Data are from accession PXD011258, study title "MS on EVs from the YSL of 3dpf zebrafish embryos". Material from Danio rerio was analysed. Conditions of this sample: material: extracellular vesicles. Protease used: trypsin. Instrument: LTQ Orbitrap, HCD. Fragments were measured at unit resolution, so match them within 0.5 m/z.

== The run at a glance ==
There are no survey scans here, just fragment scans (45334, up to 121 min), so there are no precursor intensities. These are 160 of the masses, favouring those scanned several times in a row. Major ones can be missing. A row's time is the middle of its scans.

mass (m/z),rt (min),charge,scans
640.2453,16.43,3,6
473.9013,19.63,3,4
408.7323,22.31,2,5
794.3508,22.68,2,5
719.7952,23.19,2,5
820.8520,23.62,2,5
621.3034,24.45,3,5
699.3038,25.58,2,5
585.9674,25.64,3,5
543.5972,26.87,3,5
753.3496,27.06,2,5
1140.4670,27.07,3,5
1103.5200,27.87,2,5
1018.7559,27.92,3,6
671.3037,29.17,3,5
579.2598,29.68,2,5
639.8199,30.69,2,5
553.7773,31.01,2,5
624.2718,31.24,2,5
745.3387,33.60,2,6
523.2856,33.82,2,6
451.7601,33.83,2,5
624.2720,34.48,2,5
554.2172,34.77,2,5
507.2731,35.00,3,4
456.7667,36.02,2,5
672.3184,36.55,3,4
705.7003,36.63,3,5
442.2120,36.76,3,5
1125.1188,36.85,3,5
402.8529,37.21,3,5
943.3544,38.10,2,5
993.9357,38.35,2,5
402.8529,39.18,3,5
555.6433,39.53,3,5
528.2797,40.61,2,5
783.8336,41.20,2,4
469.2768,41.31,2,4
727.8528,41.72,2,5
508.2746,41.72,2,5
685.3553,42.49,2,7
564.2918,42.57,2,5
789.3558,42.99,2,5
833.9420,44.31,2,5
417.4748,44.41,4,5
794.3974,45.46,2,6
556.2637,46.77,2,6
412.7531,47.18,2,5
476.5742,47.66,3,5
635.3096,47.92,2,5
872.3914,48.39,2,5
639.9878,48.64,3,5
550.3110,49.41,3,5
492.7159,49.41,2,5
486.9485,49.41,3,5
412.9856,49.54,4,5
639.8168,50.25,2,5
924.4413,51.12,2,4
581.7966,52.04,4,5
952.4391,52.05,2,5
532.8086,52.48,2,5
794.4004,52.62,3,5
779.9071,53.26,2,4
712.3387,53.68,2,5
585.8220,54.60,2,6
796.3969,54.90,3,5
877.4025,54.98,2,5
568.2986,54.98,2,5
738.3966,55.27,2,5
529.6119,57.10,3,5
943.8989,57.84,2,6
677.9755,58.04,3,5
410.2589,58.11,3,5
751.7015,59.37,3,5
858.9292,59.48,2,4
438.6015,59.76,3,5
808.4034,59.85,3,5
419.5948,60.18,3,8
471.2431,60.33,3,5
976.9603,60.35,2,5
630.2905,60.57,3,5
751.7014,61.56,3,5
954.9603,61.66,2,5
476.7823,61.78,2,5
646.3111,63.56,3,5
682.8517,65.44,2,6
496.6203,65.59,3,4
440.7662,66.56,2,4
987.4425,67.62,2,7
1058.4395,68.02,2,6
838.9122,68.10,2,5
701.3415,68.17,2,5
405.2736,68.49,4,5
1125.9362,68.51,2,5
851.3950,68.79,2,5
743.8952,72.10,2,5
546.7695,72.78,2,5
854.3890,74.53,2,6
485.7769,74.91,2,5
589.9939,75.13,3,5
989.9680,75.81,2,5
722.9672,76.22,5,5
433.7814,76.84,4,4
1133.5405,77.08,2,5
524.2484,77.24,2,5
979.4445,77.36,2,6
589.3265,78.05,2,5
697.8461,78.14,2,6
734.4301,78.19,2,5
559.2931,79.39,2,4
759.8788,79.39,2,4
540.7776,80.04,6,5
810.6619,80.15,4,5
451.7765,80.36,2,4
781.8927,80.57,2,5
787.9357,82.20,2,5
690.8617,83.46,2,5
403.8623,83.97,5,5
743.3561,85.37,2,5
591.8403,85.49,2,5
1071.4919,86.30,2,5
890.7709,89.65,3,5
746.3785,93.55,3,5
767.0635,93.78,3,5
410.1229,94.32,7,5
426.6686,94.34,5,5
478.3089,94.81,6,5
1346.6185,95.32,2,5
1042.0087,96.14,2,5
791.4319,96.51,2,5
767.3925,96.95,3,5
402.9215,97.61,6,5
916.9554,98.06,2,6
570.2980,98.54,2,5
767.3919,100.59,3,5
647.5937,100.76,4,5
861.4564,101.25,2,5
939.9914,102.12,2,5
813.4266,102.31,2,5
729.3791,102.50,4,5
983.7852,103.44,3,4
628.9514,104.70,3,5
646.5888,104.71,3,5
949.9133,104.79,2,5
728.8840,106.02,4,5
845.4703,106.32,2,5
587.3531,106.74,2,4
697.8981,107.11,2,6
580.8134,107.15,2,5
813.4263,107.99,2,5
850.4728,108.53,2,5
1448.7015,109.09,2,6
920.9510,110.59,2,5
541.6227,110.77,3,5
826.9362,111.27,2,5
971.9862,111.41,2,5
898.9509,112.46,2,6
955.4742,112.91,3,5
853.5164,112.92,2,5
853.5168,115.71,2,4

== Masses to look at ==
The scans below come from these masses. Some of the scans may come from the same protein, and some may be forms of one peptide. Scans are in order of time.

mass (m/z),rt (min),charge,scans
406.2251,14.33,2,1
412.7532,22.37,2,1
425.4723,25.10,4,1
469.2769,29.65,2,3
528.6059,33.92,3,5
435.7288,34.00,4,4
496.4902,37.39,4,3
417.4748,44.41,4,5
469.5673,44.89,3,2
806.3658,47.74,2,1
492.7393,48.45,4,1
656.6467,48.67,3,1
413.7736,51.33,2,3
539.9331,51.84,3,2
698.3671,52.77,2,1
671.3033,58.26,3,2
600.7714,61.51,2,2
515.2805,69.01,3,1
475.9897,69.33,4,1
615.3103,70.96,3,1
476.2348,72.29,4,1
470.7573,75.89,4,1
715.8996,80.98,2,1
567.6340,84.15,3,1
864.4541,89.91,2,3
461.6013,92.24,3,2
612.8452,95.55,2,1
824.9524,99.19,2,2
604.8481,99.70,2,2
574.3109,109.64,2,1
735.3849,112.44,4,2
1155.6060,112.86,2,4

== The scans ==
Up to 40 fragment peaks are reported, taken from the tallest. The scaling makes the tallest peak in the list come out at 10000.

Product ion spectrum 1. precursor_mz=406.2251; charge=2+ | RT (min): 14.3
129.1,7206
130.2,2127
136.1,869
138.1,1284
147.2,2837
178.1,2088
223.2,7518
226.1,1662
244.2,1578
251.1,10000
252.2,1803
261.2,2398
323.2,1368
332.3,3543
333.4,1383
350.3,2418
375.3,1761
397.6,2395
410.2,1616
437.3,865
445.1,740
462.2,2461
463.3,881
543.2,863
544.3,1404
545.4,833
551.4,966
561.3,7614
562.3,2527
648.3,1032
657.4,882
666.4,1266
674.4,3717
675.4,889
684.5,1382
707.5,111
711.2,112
Ranking:
- HLVSNNK - 0.99
Protein: Vitellogenin 1 (vtg1, Q1LWN2)
Peak labels: 129.1 (y1-H2O+) | 147.2 (y1+) | 223.2 (a2+) | 244.2 (y2-NH3+) | 251.1 (b2+) | 261.2 (y2+) | 332.3 (b3-H2O+) | 350.3 (b3+) | 375.3 (y3+) | 437.3 (b4+) | 445.1 (y4-NH3+) | 462.2 (y4+) | 463.3 (y4+ iso1) | 544.3 (y5-NH3+) | 551.4 (b5+) | 561.3 (y5+) | 562.3 (y5+ iso1) | 648.3 (b6-NH3+) | 657.4 (y6-NH3+) | 674.4 (y6+) | 675.4 (y6+ iso1)

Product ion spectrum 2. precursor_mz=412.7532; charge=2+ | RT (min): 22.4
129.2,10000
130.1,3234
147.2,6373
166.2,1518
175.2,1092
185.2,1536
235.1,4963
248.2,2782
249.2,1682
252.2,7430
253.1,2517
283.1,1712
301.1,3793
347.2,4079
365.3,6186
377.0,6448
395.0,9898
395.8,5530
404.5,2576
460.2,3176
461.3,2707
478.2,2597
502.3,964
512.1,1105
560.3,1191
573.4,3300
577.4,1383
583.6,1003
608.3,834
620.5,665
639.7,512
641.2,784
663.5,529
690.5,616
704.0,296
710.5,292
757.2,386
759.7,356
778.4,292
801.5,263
Ranking:
- NHIIVTK - 0.99
Protein: Vitellogenin 1 (vtg1, Q1LWN2)
Peak labels: 129.2 (y1-H2O+) | 147.2 (y1+) | 235.1 (b2-NH3+) | 248.2 (y2+) | 252.2 (b2+) | 347.2 (y3+ or b3-H2O+) | 365.3 (b3+) | 460.2 (y4+) | 478.2 (b4+) | 560.3 (b5-NH3+) | 573.4 (y5+) | 577.4 (b5+) | 710.5 (y6+)

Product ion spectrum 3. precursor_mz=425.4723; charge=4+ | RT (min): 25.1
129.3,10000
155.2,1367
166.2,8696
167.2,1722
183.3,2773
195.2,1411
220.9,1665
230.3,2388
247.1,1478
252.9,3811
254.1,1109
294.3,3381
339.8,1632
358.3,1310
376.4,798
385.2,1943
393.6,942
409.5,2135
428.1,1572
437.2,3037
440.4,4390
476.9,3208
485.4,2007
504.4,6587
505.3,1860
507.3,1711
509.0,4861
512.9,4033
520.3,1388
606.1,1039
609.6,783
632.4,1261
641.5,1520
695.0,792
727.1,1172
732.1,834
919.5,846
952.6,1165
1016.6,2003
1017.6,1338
Ranking:
- VM[Oxidation]GNAGHPSSLKPIM[Oxidation]K - 0.99
Protein: Vitellogenin 1 (vtg1, Q1LWN2)
Peak labels: 129.3 (y1-H2O+) | 247.1 (b2+) | 252.9 (y4++) | 294.3 (y2+) | 339.8 (y9+++) | 428.1 (y12+++) | 504.4 (y4+) | 505.3 (y4+ iso1) | 509.0 (y9++) | 606.1 (y11++) | 632.4 (y5+) | 641.5 (y12++) | 727.1 (y14++) | 919.5 (y8+) | 1016.6 (y9+) | 1017.6 (y9+ iso1)

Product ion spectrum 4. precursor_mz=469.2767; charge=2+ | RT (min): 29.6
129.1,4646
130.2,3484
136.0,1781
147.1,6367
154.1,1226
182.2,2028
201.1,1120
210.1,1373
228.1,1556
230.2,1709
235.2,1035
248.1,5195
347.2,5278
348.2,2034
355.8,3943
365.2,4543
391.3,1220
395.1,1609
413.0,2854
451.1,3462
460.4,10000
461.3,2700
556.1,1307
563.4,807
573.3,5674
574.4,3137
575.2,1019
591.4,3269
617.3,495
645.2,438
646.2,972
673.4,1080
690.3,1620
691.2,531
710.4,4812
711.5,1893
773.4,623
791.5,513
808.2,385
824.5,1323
Relative to scan 2, the neutral mass is about 113.05 Da heavier. Recurring here: scan 2's y1+, y2+, y5+ and y6+. Moved by the same mass: scan 2's b2+ to 365.2 (b3+ here), b4+ to 591.4 (b5+ here), b5+ to 690.3 (b6+ here).
Ranking:
- [Acetyl]-ANHIIVTK - 0.85
Protein: Vitellogenin 1 (vtg1, Q1LWN2)
Peak labels: 129.1 (y1-H2O+) | 147.1 (y1+) | 210.1 (b2-H2O+) | 228.1 (b2+) | 230.2 (y2-H2O+) | 248.1 (y2+) | 347.2 (y3+) | 355.8 (y6++) | 365.2 (b3+) | 413.0 (y7++) | 563.4 (a5+) | 573.3 (y5+) | 591.4 (b5+) | 673.4 (b6-NH3+) | 690.3 (b6+) | 691.2 (b6+ iso1) | 710.4 (y6+) | 711.5 (y6+ iso1) | 773.4 (b7-H2O+) | 791.5 (b7+) | 824.5 (y7+)

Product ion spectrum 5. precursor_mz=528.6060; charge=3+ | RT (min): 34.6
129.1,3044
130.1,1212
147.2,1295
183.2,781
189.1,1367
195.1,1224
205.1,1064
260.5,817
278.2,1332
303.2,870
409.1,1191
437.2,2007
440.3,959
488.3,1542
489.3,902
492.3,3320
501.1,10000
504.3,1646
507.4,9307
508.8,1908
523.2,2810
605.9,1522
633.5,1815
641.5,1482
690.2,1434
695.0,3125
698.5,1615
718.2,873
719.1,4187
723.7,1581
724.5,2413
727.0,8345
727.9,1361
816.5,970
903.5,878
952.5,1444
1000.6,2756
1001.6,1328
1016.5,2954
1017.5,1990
Relative to scan 3, this peptide measures about 115.06 Da lighter. Recurring here: that scan's y9+, y9++, y11++, y12++ and y14++.
Ranking:
- MGNAGHP[Oxidation]SSLKPIMK - 0.85
- MGNAGH[Oxidation]PSSLKPIMK - 0.05
Too few site-determining ions to place the modification firmly.
Protein: Vitellogenin 1 (vtg1, Q1LWN2)
Peak labels (best match): 129.1 (y1-H2O+) | 147.2 (y1+) | 189.1 (b2+) | 278.2 (y2+) | 303.2 (b3+) | 409.1 (y7++) | 488.3 (y4+) | 508.8 (y9++) | 605.9 (y11++) | 641.5 (y12++) | 698.5 (y13++) | 719.1 (b14++) | 727.0 (y14++) | 816.5 (y7+) | 903.5 (y8+) | 1016.5 (y9+) | 1017.5 (y9+ iso1)

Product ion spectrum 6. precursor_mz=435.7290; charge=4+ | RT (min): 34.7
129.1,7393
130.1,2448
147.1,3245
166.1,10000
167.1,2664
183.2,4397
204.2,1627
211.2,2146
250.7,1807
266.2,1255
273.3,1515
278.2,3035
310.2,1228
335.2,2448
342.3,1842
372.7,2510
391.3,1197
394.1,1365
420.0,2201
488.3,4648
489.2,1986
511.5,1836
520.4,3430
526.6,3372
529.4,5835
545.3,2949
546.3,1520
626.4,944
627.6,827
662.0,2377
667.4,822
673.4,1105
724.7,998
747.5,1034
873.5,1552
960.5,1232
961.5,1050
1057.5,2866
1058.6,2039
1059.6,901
Ranking: none found

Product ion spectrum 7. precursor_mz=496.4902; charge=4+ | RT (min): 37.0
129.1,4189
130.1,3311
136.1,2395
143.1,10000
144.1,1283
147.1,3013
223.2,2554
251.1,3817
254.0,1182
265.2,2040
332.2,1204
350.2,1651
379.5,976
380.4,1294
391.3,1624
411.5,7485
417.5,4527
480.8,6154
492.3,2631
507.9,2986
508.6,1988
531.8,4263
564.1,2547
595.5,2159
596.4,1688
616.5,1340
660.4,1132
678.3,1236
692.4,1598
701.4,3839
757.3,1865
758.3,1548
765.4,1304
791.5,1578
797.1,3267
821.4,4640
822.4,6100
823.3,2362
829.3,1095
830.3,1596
Compared with scan 1, the neutral mass is about 1171.50 Da heavier. The peaks in common include scan 1's b2+, b3+ and y1+.
Ranking:
- HLVSNNKDM[Oxidation]VHDDAPFK - 0.99
Protein: Vitellogenin 1 (vtg1, Q1LWN2)
Peak labels: 129.1 (y1-H2O+) | 147.1 (y1+) | 223.2 (a2+) | 251.1 (b2+) | 332.2 (b3-H2O+) | 350.2 (b3+) | 391.3 (y3+) | 492.3 (precursor-H2O++++) | 531.8 (b14+++) | 564.1 (b15+++) | 692.4 (y6+) | 797.1 (b14++) | 829.3 (y7+)

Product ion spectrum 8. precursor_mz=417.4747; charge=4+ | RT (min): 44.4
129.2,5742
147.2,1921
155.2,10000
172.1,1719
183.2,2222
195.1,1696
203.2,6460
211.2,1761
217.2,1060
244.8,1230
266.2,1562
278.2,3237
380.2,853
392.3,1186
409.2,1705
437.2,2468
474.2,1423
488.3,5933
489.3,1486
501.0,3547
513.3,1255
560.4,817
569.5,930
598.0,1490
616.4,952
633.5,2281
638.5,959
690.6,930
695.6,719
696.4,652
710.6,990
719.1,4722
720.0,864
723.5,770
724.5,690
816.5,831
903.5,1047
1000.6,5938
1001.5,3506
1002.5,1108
Compared with scan 5, the neutral mass is about 83.07 Da heavier. Shared peaks include that scan's y1+, y2+, y4+, y7+ and y8+.
Ranking:
- VMGNAGHPSSLKPIMK - 0.99
Protein: Vitellogenin 1 (vtg1, Q1LWN2)
Peak labels: 129.2 (y1-H2O+) | 147.2 (y1+) | 203.2 (a2+) | 244.8 (y4++) | 278.2 (y2+) | 380.2 (y10+++) | 488.3 (y4+) | 489.3 (y4+ iso1) | 501.0 (y9++) | 513.3 (b6-NH3+) | 560.4 (y10-H2O++) | 569.5 (y10++) | 598.0 (y11++) | 616.4 (y5+) | 633.5 (y12++) | 690.6 (y13++) | 695.6 (b14++) | 719.1 (y14++) | 816.5 (y7+) | 903.5 (y8+) | 1000.6 (y9+) | 1001.5 (y9+ iso1)

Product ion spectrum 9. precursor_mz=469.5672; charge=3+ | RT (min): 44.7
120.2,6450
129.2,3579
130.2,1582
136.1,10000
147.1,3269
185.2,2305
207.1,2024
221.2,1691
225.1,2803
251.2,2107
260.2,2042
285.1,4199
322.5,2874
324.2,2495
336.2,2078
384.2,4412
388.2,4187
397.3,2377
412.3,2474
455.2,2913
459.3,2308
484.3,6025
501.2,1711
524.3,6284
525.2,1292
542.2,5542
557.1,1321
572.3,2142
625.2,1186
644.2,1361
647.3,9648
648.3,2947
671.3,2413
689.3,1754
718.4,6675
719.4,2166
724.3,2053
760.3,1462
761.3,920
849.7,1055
Ranking:
- M[Oxidation]HVASFAYSHIK - 0.99
Protein: Vitellogenin 1 (vtg1, Q1LWN2)
Peak labels: 120.2 (imm(F)) | 129.2 (y1-H2O+) | 136.1 (imm(Y)) | 147.1 (y1+) | 260.2 (y2+) | 285.1 (b2+) | 324.2 (y5++) | 336.2 (b6-H2O++ or y9-H2O+++) | 384.2 (b3+) | 397.3 (y3+) | 455.2 (b4+) | 484.3 (y4+) | 524.3 (b5-H2O+) | 525.2 (b5-H2O+ iso1) | 542.2 (b5+) | 647.3 (y5+) | 648.3 (y5+ iso1) | 671.3 (b6-H2O+) | 689.3 (b6+) | 718.4 (y6+) | 719.4 (y6+ iso1) | 760.3 (b7+) | 761.3 (b7+ iso1)

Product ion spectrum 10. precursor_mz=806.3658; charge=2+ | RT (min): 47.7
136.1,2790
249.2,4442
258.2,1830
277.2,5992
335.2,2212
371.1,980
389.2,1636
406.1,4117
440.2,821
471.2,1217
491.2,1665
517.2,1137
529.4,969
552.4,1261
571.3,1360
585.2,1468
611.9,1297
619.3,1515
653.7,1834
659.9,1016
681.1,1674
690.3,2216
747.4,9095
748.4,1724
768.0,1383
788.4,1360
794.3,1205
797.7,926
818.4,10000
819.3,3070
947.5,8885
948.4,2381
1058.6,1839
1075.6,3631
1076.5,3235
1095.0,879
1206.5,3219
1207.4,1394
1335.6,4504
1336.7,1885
Ranking:
- IYEMQEAGAQGVC[Carbamidomethyl]R - 0.99
Protein: Vitellogenin 1 (vtg1, Q1LWN2)
Peak labels: 136.1 (imm(Y)) | 249.2 (a2+) | 277.2 (b2+) | 335.2 (y2+) | 406.1 (b3+) | 491.2 (y4+) | 529.4 (y10-H2O++) | 619.3 (y5+) | 690.3 (y6+) | 747.4 (y7+) | 748.4 (y7+ iso1) | 794.3 (b6+) | 797.7 (precursor-H2O++) | 818.4 (y8+) | 819.3 (y8+ iso1) | 947.5 (y9+) | 948.4 (y9+ iso1) | 1075.6 (y10+) | 1206.5 (y11+) | 1207.4 (y11+ iso1) | 1335.6 (y12+) | 1336.7 (y12+ iso1)

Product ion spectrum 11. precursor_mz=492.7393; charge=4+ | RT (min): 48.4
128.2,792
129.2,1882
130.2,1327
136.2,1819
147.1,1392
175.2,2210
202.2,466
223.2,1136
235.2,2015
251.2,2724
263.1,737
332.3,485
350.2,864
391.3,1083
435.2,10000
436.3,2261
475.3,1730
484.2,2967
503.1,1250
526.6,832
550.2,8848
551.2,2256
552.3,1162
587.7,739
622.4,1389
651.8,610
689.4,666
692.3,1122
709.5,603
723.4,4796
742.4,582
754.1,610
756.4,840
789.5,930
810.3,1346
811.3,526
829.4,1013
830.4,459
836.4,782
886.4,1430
Ranking:
- HLVSN[Deamidated]NKDMVHDDAPFK - 0.45
- HLVSNN[Deamidated]KDMVHDDAPFK - 0.45
Too few site-determining ions to place the modification firmly.
Protein: Vitellogenin 1 (vtg1, Q1LWN2)
Peak labels (best match): 129.2 (y1-H2O+) | 147.1 (y1+) | 223.2 (a2+) | 251.2 (b2+) | 332.3 (b3-H2O+) | 350.2 (b3+) | 391.3 (y3+) | 435.2 (y11+++) | 503.1 (b13+++) | 526.6 (b14+++) | 587.7 (y10++) | 651.8 (y11++) | 692.3 (y6+) | 754.1 (b13++) | 789.5 (b14++) | 810.3 (y14++) | 829.4 (y7+) | 830.4 (y7+ iso1)

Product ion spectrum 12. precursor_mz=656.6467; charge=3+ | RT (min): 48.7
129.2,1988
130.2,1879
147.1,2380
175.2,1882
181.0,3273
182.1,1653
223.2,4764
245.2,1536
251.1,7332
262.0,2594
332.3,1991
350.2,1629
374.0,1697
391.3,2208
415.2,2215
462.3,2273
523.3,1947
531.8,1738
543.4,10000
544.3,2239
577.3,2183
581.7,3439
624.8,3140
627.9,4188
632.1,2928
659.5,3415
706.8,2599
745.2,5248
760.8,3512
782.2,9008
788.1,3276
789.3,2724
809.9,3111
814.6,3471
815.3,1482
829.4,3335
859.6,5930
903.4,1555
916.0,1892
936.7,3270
Ranking:
- HLVSNN[Deamidated]KDMVHDDAPFK - 0.45
- HLVSN[Deamidated]NKDMVHDDAPFK - 0.45
Too few site-determining ions to place the modification firmly.
Protein: Vitellogenin 1 (vtg1, Q1LWN2)
Peak labels (best match): 129.2 (y1-H2O+) | 147.1 (y1+) | 223.2 (a2+) | 251.1 (b2+) | 332.3 (b3-H2O+) | 350.2 (b3+) | 391.3 (y3+) | 415.2 (y7++) | 462.3 (y4+) | 523.3 (a5+) | 577.3 (y5+) | 809.9 (y14++) | 829.4 (y7+) | 859.6 (y15++) | 916.0 (y16++)

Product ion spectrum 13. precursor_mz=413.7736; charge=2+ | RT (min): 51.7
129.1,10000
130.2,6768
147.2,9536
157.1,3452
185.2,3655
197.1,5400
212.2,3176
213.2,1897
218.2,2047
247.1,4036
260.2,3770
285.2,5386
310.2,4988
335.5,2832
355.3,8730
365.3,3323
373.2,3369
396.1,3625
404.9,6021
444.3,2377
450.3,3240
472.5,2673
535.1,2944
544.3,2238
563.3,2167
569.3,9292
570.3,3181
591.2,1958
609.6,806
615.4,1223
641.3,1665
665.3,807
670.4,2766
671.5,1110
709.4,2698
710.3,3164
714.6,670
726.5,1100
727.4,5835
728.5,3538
Ranking:
- VGTPVIIK - 0.99
Protein: Vitellogenin 1 (vtg1, Q1LWN2)
Peak labels: 129.1 (a2+ or y1-H2O+) | 147.2 (y1+) | 157.1 (b2+) | 260.2 (y2+) | 285.2 (y5++) | 373.2 (y3+) | 404.9 (precursor-H2O++) | 472.5 (y4+) | 569.3 (y5+) | 570.3 (y5+ iso1) | 670.4 (y6+) | 671.5 (y6+ iso1) | 709.4 (y7-H2O+) | 727.4 (y7+) | 728.5 (y7+ iso1)

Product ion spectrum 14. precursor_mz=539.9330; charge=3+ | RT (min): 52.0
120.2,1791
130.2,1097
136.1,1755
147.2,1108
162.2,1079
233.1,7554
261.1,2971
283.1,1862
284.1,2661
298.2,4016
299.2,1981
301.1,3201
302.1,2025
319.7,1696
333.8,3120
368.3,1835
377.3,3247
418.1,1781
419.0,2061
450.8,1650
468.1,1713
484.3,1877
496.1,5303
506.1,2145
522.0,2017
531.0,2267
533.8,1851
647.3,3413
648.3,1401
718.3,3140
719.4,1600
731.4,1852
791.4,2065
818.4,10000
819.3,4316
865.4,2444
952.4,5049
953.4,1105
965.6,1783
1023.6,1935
Against scan 9, the neutral mass is about 211.10 Da heavier. The peaks in common include scan 9's y1+, y4+, y5+ and y6+. Moved by the same mass: scan 9's b2+ to 496.1 (b4+ here).
Ranking:
- PNM[Oxidation]HVASFAYSHIK - 0.95
Protein: Vitellogenin 1 (vtg1, Q1LWN2)
Peak labels: 120.2 (imm(F)) | 136.1 (imm(Y)) | 147.2 (y1+) | 298.2 (b5++) | 333.8 (b6++) | 368.3 (b7-H2O++) | 377.3 (b7++) | 450.8 (b8++) | 484.3 (y4+) | 496.1 (b4+) | 533.8 (precursor-H2O+++) | 647.3 (y5+) | 718.3 (y6+) | 719.4 (y6+ iso1) | 865.4 (y7+) | 952.4 (y8+) | 1023.6 (y9+)

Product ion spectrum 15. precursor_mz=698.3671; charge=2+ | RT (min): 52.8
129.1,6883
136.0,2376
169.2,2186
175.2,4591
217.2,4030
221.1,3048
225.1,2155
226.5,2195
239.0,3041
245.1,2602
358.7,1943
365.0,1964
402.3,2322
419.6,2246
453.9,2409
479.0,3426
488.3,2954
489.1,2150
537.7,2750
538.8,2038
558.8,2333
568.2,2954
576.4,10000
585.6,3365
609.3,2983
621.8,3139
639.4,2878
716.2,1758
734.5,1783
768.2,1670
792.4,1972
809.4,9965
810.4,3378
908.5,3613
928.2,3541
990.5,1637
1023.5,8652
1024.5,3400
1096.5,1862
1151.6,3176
Ranking:
- IMKDVGLAYTER - 0.99
Protein: Vitellogenin 1 (vtg1, Q1LWN2)
Peak labels: 136.0 (imm(Y)) | 175.2 (y1+) | 217.2 (a2+) | 245.1 (b2+) | 488.3 (b4+) | 568.2 (y4+) | 576.4 (y10++) | 639.4 (y5+) | 792.4 (y7-NH3+) | 809.4 (y7+) | 810.4 (y7+ iso1) | 908.5 (y8+) | 1023.5 (y9+) | 1024.5 (y9+ iso1) | 1151.6 (y10+)

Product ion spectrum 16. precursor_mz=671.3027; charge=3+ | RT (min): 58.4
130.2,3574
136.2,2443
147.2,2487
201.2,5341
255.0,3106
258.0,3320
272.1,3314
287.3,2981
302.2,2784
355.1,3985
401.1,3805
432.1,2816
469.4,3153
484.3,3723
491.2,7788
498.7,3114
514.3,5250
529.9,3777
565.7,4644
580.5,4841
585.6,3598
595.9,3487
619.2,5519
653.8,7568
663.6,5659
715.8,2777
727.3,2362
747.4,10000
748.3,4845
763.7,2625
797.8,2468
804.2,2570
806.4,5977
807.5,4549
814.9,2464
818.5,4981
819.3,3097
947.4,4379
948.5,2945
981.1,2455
Relative to scan 10, the neutral mass is about 400.17 Da heavier. Recurring here: scan 10's y4+, y5+, y7+, y8+ and y9+.
Ranking:
- [Carbamidomethyl]-TQNIYEMQEAGAQGVC[Carbamidomethyl]R - 0.75
Protein: Vitellogenin 1 (vtg1, Q1LWN2), if the peptide is right
Peak labels: 136.2 (imm(Y)) | 287.3 (b2+) | 401.1 (b3+) | 491.2 (y4+) | 514.3 (b4+) | 619.2 (y5+) | 747.4 (y7+) | 748.3 (y7+ iso1) | 797.8 (y14-H2O++ or y14-NH3++) | 806.4 (b6+ or y14++) | 818.5 (y8+) | 819.3 (y8+ iso1) | 947.4 (y9+) | 948.5 (y9+ iso1)

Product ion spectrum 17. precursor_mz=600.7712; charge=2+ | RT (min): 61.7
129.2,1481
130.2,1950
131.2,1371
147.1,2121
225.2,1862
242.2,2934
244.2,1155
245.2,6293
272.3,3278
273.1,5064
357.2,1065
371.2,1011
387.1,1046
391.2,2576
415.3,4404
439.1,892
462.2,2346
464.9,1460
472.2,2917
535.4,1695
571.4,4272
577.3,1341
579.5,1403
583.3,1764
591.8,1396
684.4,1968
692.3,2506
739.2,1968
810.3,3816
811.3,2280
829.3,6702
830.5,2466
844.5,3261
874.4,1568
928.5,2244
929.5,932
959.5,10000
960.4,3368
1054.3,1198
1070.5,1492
Against scan 7, this peptide measures about 782.40 Da lighter. Recurring here: scan 7's y1+, y3+, y6+ and y7+.
Ranking:
- [Delta:H(2)C(2)]-DMVHDDAPFK - 0.75
Protein: Vitellogenin 1 (vtg1, Q1LWN2), if the peptide is right
Peak labels: 147.1 (y1+) | 245.2 (a2+) | 273.1 (b2+) | 391.2 (y3+) | 415.3 (y7++) | 462.2 (y4+) | 464.9 (y8++) | 577.3 (y5+) | 591.8 (precursor-H2O++) | 692.3 (y6+) | 739.2 (b6+) | 810.3 (b7+) | 829.3 (y7+) | 830.5 (y7+ iso1) | 928.5 (y8+) | 929.5 (y8+ iso1) | 1054.3 (b9+)

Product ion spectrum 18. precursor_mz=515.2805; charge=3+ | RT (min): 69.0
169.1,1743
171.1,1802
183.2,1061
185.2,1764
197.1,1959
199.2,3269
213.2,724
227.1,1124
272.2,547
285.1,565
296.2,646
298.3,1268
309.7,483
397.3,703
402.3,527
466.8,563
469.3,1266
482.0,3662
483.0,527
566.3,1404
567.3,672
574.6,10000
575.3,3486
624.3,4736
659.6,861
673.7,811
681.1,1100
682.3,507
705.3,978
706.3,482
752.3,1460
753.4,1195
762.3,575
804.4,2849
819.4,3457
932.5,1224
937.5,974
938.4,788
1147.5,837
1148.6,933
Ranking:
- TPVVPIK[Carbamidomethyl]ADYMPR - 0.90
Protein: Vitellogenin 1 (vtg1, Q1LWN2)
Peak labels: 171.1 (a2+) | 199.2 (b2+) | 272.2 (y2+) | 298.3 (b3+) | 397.3 (b4+) | 469.3 (y7++) | 482.0 (y12+++) | 566.3 (y4+) | 567.3 (y4+ iso1) | 574.6 (y9++) | 624.3 (y10++) | 673.7 (y11++) | 752.3 (y6+) | 937.5 (y7+) | 1147.5 (y9+)

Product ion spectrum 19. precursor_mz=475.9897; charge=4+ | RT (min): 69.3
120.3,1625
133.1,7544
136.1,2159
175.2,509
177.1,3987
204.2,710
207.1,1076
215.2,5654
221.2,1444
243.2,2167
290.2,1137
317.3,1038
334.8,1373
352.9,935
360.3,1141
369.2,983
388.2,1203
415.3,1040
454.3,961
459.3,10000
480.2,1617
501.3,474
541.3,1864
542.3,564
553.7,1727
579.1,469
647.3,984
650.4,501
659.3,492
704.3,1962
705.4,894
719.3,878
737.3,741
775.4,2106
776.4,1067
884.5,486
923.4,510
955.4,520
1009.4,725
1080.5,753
Ranking: unidentified

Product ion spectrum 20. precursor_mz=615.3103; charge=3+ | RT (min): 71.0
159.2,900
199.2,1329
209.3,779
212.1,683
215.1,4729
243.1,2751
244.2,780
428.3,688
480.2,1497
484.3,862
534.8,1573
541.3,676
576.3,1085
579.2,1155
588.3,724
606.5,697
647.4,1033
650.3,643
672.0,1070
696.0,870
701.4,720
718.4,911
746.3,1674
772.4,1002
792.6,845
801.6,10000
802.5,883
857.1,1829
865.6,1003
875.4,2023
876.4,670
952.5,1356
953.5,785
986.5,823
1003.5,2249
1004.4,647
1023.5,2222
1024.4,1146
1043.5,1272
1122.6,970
Compared with scan 14, the neutral mass is about 226.13 Da heavier. Shared peaks include scan 14's y4+, y5+, y6+, y8+ and y9+.
Ranking:
- IEPNMHVASFAYSHIK - 0.99
Protein: Vitellogenin 1 (vtg1, Q1LWN2)
Peak labels: 199.2 (y3++) | 215.1 (a2+) | 243.1 (b2+) | 484.3 (y4+) | 534.8 (y14+++) | 647.4 (y5+) | 672.0 (b12-H2O++) | 696.0 (y12++) | 701.4 (y6-NH3+) | 718.4 (y6+) | 801.6 (y14++) | 857.1 (y15-H2O++) | 875.4 (b8-NH3+) | 876.4 (b8-NH3+ iso1) | 952.5 (y8+) | 953.5 (y8+ iso1) | 1023.5 (y9+) | 1024.4 (y9+ iso1) | 1122.6 (y10+)

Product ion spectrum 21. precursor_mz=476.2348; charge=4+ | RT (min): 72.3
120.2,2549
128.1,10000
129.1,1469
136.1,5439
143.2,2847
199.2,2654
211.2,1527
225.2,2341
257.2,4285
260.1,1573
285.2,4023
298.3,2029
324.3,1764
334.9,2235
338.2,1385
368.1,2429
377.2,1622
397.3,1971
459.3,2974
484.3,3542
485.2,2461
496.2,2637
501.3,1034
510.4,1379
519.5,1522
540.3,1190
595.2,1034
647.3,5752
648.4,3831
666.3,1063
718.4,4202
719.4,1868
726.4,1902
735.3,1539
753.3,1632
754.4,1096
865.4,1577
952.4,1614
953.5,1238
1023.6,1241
Relative to scan 20, the neutral mass is about 58.00 Da heavier. Shared peaks include scan 20's y3++, y4+, y5+, y6+, y8+ and y9+.
Ranking:
- [Acetyl]-IEPNM[Oxidation]HVASFAYSHIK - 0.80
Protein: Vitellogenin 1 (vtg1, Q1LWN2), if the peptide is right
Peak labels: 120.2 (imm(F)) | 128.1 (a1+) | 136.1 (imm(Y)) | 143.2 (b2++) | 199.2 (y3++) | 257.2 (a2+) | 260.1 (y2+) | 285.2 (b2+) | 324.3 (y5++) | 397.3 (y3+) | 484.3 (y4+) | 496.2 (b4+) | 510.4 (b9-H2O++) | 519.5 (b9++) | 647.3 (y5+) | 718.4 (y6+) | 719.4 (y6+ iso1) | 753.3 (b13++) | 865.4 (y7+) | 952.4 (y8+) | 953.5 (y8+ iso1) | 1023.6 (y9+)

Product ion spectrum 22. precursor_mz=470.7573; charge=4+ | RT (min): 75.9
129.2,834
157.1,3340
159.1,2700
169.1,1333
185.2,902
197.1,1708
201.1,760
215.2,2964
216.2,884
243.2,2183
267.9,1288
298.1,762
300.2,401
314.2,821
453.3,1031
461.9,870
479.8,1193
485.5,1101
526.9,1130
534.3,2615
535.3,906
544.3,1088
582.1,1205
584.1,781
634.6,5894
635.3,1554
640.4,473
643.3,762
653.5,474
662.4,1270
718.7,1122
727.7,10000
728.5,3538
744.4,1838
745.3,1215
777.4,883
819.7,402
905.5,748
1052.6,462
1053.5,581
Ranking:
- IEAIWSQFKDKPVYR - 0.99
Protein: Vitellogenin 1 (vtg1, Q1LWN2)
Peak labels: 157.1 (y1-H2O+) | 159.1 (imm(W)) | 215.2 (a2+) | 243.2 (b2+) | 267.9 (y4++) | 314.2 (b3+) | 453.3 (y7++) | 485.5 (y11+++) | 526.9 (y8++) | 534.3 (y4+) | 535.3 (y4+ iso1) | 634.6 (y10++) | 662.4 (y5+) | 727.7 (y11++) | 777.4 (y6+) | 819.7 (y13++) | 905.5 (y7+) | 1052.6 (y8+)

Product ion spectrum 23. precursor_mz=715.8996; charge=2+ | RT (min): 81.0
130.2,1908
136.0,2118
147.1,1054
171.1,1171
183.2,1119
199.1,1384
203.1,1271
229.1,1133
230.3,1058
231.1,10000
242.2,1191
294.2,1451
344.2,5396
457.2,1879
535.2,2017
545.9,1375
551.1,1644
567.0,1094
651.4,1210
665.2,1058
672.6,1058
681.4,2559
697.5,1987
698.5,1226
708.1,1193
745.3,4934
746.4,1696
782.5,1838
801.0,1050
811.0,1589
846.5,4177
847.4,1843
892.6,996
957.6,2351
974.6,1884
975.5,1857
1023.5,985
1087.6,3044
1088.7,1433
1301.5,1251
Ranking:
- TEILQTPIQLM[Oxidation]K - 0.50
- TEILQTPLQLM[Oxidation]K - 0.50
The sequence fits with Ile and with Leu.
Protein: Vitellogenin 1 (vtg1, Q1LWN2)
Peak labels (best match): 130.2 (y1-NH3+) | 147.1 (y1+) | 203.1 (a2+) | 231.1 (b2+) | 294.2 (y2+) | 344.2 (b3+) | 457.2 (b4+) | 535.2 (y4+) | 745.3 (y6+) | 746.4 (y6+ iso1) | 846.5 (y7+) | 847.4 (y7+ iso1) | 974.6 (y8+) | 1087.6 (y9+) | 1088.7 (y9+ iso1)

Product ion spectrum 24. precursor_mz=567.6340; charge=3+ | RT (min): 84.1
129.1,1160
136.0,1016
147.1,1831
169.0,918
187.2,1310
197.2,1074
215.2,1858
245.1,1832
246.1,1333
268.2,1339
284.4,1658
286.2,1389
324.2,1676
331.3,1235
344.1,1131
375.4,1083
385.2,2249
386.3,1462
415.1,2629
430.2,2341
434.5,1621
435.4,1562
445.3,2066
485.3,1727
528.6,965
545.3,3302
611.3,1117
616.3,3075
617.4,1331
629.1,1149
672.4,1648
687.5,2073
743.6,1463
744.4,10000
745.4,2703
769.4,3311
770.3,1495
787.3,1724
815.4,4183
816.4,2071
Ranking:
- ITAPDMASVAGAAN[Deamidated]VAIK - 0.98
Protein: Vitellogenin 1 (vtg1, Q1LWN2)
Peak labels: 147.1 (y1+) | 187.2 (a2+) | 197.2 (b2-H2O+) | 215.2 (b2+) | 268.2 (b3-H2O+) | 286.2 (b3+) | 331.3 (y3+) | 430.2 (y4+) | 545.3 (y5+) | 611.3 (b6-H2O+) | 616.3 (y6+) | 617.4 (y6+ iso1) | 687.5 (y7+) | 744.4 (y8+) | 745.4 (y8+ iso1) | 769.4 (b8-H2O+ or b17-H2O++) | 787.3 (b8+) | 815.4 (y9+) | 816.4 (y9+ iso1)

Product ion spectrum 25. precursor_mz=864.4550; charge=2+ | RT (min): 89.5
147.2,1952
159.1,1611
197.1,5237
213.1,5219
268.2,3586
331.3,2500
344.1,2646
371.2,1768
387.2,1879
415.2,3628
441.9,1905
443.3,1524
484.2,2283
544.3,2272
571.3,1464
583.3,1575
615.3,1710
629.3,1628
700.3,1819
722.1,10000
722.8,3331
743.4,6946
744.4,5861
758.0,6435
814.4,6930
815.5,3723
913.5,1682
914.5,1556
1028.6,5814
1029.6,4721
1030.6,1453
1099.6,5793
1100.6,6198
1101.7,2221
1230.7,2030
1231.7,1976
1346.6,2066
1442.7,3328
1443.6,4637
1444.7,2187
Ranking:
- ITAPDMAS[Formyl]VAGAANVAIK - 0.90
Protein: Vitellogenin 1 (vtg1, Q1LWN2)
Peak labels: 147.2 (y1+) | 197.1 (b2-H2O+) | 268.2 (b3-H2O+) | 331.3 (y3+) | 544.3 (y5+) | 615.3 (y6+) | 629.3 (b6+) | 700.3 (b7+) | 722.1 (y15++) | 743.4 (y8+) | 814.4 (y9+) | 815.5 (y9+ iso1) | 913.5 (y10+) | 1028.6 (y11+) | 1029.6 (y11+ iso1) | 1099.6 (y12+) | 1230.7 (y13+) | 1231.7 (y13+ iso1) | 1442.7 (y15+)

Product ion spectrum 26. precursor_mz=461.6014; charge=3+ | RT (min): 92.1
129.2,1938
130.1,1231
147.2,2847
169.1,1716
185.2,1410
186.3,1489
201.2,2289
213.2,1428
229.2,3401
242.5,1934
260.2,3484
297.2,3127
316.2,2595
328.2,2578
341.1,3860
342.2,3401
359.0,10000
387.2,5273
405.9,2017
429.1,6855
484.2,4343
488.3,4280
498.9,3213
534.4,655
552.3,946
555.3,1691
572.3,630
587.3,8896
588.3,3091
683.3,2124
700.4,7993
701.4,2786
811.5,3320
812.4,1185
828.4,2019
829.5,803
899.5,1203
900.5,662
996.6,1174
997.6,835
Ranking:
- ISDAPAQIVEVLK - 0.99
Protein: Vitellogenin 1 (vtg1, Q1LWN2)
Peak labels: 129.2 (y1-H2O+) | 147.2 (y1+) | 201.2 (b2+) | 260.2 (y2+) | 316.2 (b3+) | 387.2 (b4+) | 405.9 (y7-H2O++) | 484.2 (b5+) | 488.3 (y4+) | 498.9 (y9++) | 534.4 (y10++) | 555.3 (b6+) | 587.3 (y5+) | 588.3 (y5+ iso1) | 683.3 (b7+) | 700.4 (y6+) | 701.4 (y6+ iso1) | 828.4 (y7+) | 829.5 (y7+ iso1) | 899.5 (y8+) | 900.5 (y8+ iso1) | 996.6 (y9+) | 997.6 (y9+ iso1)

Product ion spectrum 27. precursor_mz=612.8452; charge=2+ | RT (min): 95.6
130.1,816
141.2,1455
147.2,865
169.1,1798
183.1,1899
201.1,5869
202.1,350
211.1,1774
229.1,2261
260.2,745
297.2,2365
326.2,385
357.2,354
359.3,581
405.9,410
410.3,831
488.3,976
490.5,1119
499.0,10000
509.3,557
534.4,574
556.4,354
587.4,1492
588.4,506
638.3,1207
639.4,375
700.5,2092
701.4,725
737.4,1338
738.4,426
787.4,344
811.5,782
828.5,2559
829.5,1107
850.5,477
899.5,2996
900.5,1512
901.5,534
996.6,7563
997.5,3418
Relative to scan 26, this peptide measures about 158.11 Da lighter. Recurring here: scan 26's y4+, y5+, y6+, y7+, y8+, y9+, y9++ and y10++. Shifted by that mass: scan 26's b4+ to 229.1 (b2+ here), b5+ to 326.2 (b3+ here).
Ranking:
- [Acetyl]-DAPAQIVEVLK - 0.85
Protein: Vitellogenin 1 (vtg1, Q1LWN2)
Peak labels: 130.1 (a1+ or y1-NH3+) | 147.2 (y1+) | 201.1 (a2+) | 211.1 (b2-H2O+) | 229.1 (b2+) | 260.2 (y2+) | 326.2 (b3+) | 359.3 (y3+) | 405.9 (y7-H2O++) | 488.3 (y4+) | 499.0 (y9++) | 534.4 (y10++) | 587.4 (y5+) | 588.4 (y5+ iso1) | 638.3 (b6+) | 639.4 (b6+ iso1) | 700.5 (y6+) | 701.4 (y6+ iso1) | 737.4 (b7+) | 738.4 (b7+ iso1) | 811.5 (y7-NH3+) | 828.5 (y7+) | 829.5 (y7+ iso1) | 899.5 (y8+) | 900.5 (y8+ iso1) | 996.6 (y9+) | 997.5 (y9+ iso1)

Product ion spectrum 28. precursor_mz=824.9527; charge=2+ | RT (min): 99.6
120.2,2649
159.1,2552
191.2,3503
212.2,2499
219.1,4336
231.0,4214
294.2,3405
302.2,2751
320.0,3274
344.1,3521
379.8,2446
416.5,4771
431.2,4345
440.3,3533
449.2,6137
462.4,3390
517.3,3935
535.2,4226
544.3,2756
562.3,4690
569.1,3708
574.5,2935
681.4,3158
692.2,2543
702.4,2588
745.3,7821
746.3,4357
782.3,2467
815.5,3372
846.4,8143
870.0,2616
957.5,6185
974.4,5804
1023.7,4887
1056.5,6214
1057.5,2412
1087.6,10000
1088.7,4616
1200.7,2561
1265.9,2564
Ranking:
- FATEILQTPIQLM[Oxidation]K - 0.50
- FATEILQTPLQLM[Oxidation]K - 0.50
The sequence fits with Ile and with Leu.
Protein: Vitellogenin 1 (vtg1, Q1LWN2)
Peak labels (best match): 191.2 (a2+) | 219.1 (b2+) | 294.2 (y2+) | 302.2 (b3-H2O+) | 320.0 (b3+) | 431.2 (b4-H2O+) | 449.2 (b4+) | 517.3 (y4-H2O+) | 535.2 (y4+) | 544.3 (b5-H2O+ or y9++) | 562.3 (b5+) | 745.3 (y6+) | 746.3 (y6+ iso1) | 846.4 (y7+) | 974.4 (y8+) | 1087.6 (y9+) | 1088.7 (y9+ iso1) | 1200.7 (y10+)

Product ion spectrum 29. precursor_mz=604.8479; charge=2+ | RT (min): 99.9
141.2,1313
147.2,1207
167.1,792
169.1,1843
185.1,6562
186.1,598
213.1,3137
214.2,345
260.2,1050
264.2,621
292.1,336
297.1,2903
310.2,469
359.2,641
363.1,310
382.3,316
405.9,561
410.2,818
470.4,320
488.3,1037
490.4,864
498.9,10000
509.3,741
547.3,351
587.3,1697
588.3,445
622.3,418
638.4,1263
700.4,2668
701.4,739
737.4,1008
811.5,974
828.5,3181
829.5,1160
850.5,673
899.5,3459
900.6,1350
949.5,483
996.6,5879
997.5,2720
Against scan 27, the neutral mass is about 15.99 Da lighter. Shared peaks include that scan's y3+, y4+, y5+, y6+, y7+, y8+, y9+ and y9++. Shifted by that mass: that scan's b2+ to 213.1, b3+ to 310.2, b6+ to 622.3.
Ranking:
- [Delta:H(2)C(2)]-DAPAQIVEVLK - 0.75
Protein: Vitellogenin 1 (vtg1, Q1LWN2), if the peptide is right
Peak labels: 147.2 (y1+) | 185.1 (a2+) | 213.1 (b2+) | 260.2 (y2+) | 292.1 (b3-H2O+) | 310.2 (b3+) | 359.2 (y3+) | 363.1 (b4-H2O+) | 405.9 (y7-H2O++) | 470.4 (y4-H2O+) | 488.3 (y4+) | 498.9 (y9++) | 509.3 (b5+) | 587.3 (y5+) | 588.3 (y5+ iso1) | 622.3 (b6+) | 700.4 (y6+) | 701.4 (y6+ iso1) | 811.5 (y7-NH3+) | 828.5 (y7+) | 829.5 (y7+ iso1) | 850.5 (b8+) | 899.5 (y8+) | 900.6 (y8+ iso1) | 949.5 (b9+) | 996.6 (y9+) | 997.5 (y9+ iso1)

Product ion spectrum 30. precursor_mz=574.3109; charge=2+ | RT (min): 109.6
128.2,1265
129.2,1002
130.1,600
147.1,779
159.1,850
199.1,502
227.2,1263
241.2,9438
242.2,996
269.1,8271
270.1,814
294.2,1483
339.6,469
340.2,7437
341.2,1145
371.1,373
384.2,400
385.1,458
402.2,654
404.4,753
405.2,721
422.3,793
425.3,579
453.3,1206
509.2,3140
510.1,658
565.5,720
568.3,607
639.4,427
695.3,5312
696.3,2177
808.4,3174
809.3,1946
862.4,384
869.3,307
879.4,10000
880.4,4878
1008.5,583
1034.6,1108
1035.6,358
Ranking:
- [Delta:H(2)C(2)]-IEAIWSQFK - 0.85
Protein: Vitellogenin 1 (vtg1, Q1LWN2)
Peak labels: 147.1 (y1+) | 159.1 (imm(W)) | 241.2 (a2+) | 269.1 (b2+) | 294.2 (y2+) | 340.2 (b3+) | 422.3 (y3+) | 425.3 (a4+) | 453.3 (b4+) | 509.2 (y4+) | 510.1 (y4+ iso1) | 565.5 (precursor-H2O++) | 639.4 (b5+) | 695.3 (y5+) | 696.3 (y5+ iso1) | 808.4 (y6+) | 809.3 (y6+ iso1) | 862.4 (y7-NH3+) | 879.4 (y7+) | 880.4 (y7+ iso1) | 1008.5 (y8+)

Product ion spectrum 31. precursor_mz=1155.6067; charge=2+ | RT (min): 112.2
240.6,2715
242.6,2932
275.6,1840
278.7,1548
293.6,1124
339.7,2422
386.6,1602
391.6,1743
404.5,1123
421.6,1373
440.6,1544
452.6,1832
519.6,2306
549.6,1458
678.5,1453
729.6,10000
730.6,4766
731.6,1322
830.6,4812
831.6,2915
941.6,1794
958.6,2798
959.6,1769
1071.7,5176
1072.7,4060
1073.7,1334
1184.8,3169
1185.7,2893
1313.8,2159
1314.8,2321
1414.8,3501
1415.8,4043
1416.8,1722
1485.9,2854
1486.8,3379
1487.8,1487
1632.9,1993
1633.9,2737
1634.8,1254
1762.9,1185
Ranking:
- GSLQYEFATEILQTPIQLMK - 0.50
- GSLQYEFATEILQTPLQLMK - 0.50
The sequence fits with Ile and with Leu.
Protein: Vitellogenin 1 (vtg1, Q1LWN2)
Peak labels (best match): 678.5 (b6+) | 729.6 (y6+) | 730.6 (y6+ iso1) | 830.6 (y7+) | 831.6 (y7+ iso1) | 941.6 (y8-NH3+) | 958.6 (y8+) | 959.6 (y8+ iso1) | 1071.7 (y9+) | 1072.7 (y9+ iso1) | 1184.8 (y10+) | 1185.7 (y10+ iso1) | 1313.8 (y11+) | 1414.8 (y12+) | 1485.9 (y13+) | 1632.9 (y14+)

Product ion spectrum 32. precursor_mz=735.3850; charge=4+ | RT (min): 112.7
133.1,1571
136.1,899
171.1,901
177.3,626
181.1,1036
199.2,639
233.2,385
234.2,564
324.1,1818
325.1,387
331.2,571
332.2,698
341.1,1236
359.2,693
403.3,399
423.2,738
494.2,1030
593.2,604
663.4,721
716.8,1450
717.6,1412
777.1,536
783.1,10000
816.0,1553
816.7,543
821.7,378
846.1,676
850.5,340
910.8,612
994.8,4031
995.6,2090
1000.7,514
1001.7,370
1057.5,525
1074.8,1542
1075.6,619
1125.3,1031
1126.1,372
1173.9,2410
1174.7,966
Ranking:
- YC[Carbamidomethyl]VAVPTC[Carbamidomethyl]PAELLRPIHEIATEAISK - 0.90
Protein: Vitellogenin 1 (vtg1, Q1LWN2)
Peak labels: 136.1 (imm(Y)) | 234.2 (y2+) | 324.1 (b2+) | 423.2 (b3+) | 494.2 (b4+) | 593.2 (b5+) | 716.8 (y19+++) | 783.1 (y21+++) | 816.0 (b14++ or y22+++) | 846.1 (y15++) | 910.8 (y16++) | 994.8 (y18++) | 1074.8 (y19++) | 1125.3 (y20++) | 1173.9 (y21++)

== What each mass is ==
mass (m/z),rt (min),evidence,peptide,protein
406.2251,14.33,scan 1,HLVSNNK,vtg1
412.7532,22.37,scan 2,NHIIVTK,vtg1
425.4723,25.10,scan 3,VM[Oxidation]GNAGHPSSLKPIM[Oxidation]K,vtg1
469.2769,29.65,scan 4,[Acetyl]-ANHIIVTK,vtg1
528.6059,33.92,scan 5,MGNAGHP[Oxidation]SSLKPIMK (site uncertain),vtg1
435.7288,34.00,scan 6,no label,-
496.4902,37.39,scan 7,HLVSNNKDM[Oxidation]VHDDAPFK,vtg1
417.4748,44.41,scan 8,VMGNAGHPSSLKPIMK,vtg1
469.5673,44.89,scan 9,M[Oxidation]HVASFAYSHIK,vtg1
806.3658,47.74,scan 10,IYEMQEAGAQGVC[Carbamidomethyl]R,vtg1
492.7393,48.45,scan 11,HLVSN[Deamidated]NKDMVHDDAPFK (site uncertain),vtg1
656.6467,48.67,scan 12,HLVSNN[Deamidated]KDMVHDDAPFK (site uncertain),vtg1
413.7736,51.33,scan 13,VGTPVIIK,vtg1
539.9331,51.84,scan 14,PNM[Oxidation]HVASFAYSHIK,vtg1
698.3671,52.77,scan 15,IMKDVGLAYTER,vtg1
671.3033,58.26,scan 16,[Carbamidomethyl]-TQNIYEMQEAGAQGVC[Carbamidomethyl]R (uncertain),"vtg1, if the peptide is right"
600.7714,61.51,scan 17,[Delta:H(2)C(2)]-DMVHDDAPFK (uncertain),"vtg1, if the peptide is right"
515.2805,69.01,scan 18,TPVVPIK[Carbamidomethyl]ADYMPR,vtg1
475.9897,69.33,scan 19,no label,-
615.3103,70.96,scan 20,IEPNMHVASFAYSHIK,vtg1
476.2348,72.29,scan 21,[Acetyl]-IEPNM[Oxidation]HVASFAYSHIK (uncertain),"vtg1, if the peptide is right"
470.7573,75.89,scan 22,IEAIWSQFKDKPVYR,vtg1
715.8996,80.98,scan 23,TEILQTPIQLM[Oxidation]K (I or L uncertain),vtg1
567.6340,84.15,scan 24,ITAPDMASVAGAAN[Deamidated]VAIK,vtg1
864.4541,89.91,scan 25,ITAPDMAS[Formyl]VAGAANVAIK,vtg1
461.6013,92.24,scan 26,ISDAPAQIVEVLK,vtg1
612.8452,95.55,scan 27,[Acetyl]-DAPAQIVEVLK,vtg1
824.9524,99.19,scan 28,FATEILQTPIQLM[Oxidation]K (I or L uncertain),vtg1
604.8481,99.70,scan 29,[Delta:H(2)C(2)]-DAPAQIVEVLK (uncertain),"vtg1, if the peptide is right"
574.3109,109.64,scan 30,[Delta:H(2)C(2)]-IEAIWSQFK,vtg1
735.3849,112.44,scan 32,YC[Carbamidomethyl]VAVPTC[Carbamidomethyl]PAELLRPIHEIATEAISK,vtg1
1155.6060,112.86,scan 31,GSLQYEFATEILQTPIQLMK (I or L uncertain),vtg1

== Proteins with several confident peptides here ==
- Scans 1, 2, 3, 4, 5, 7, 8, 9, 10, 11, 12, 13, 14, 15, 18, 20, 22, 23, 24, 25, 26, 27, 28, 30, 31 and 32: 22 peptides of Vitellogenin 1 (vtg1, Q1LWN2). These scans cover residues 150-163, 174-181, 192-203, 270-332, 348-362, 372-379, 446-471, 483-498, 577-592 and 597-614 of its 1362 residues. Scans 16, 17, 21 and 29 may belong here too.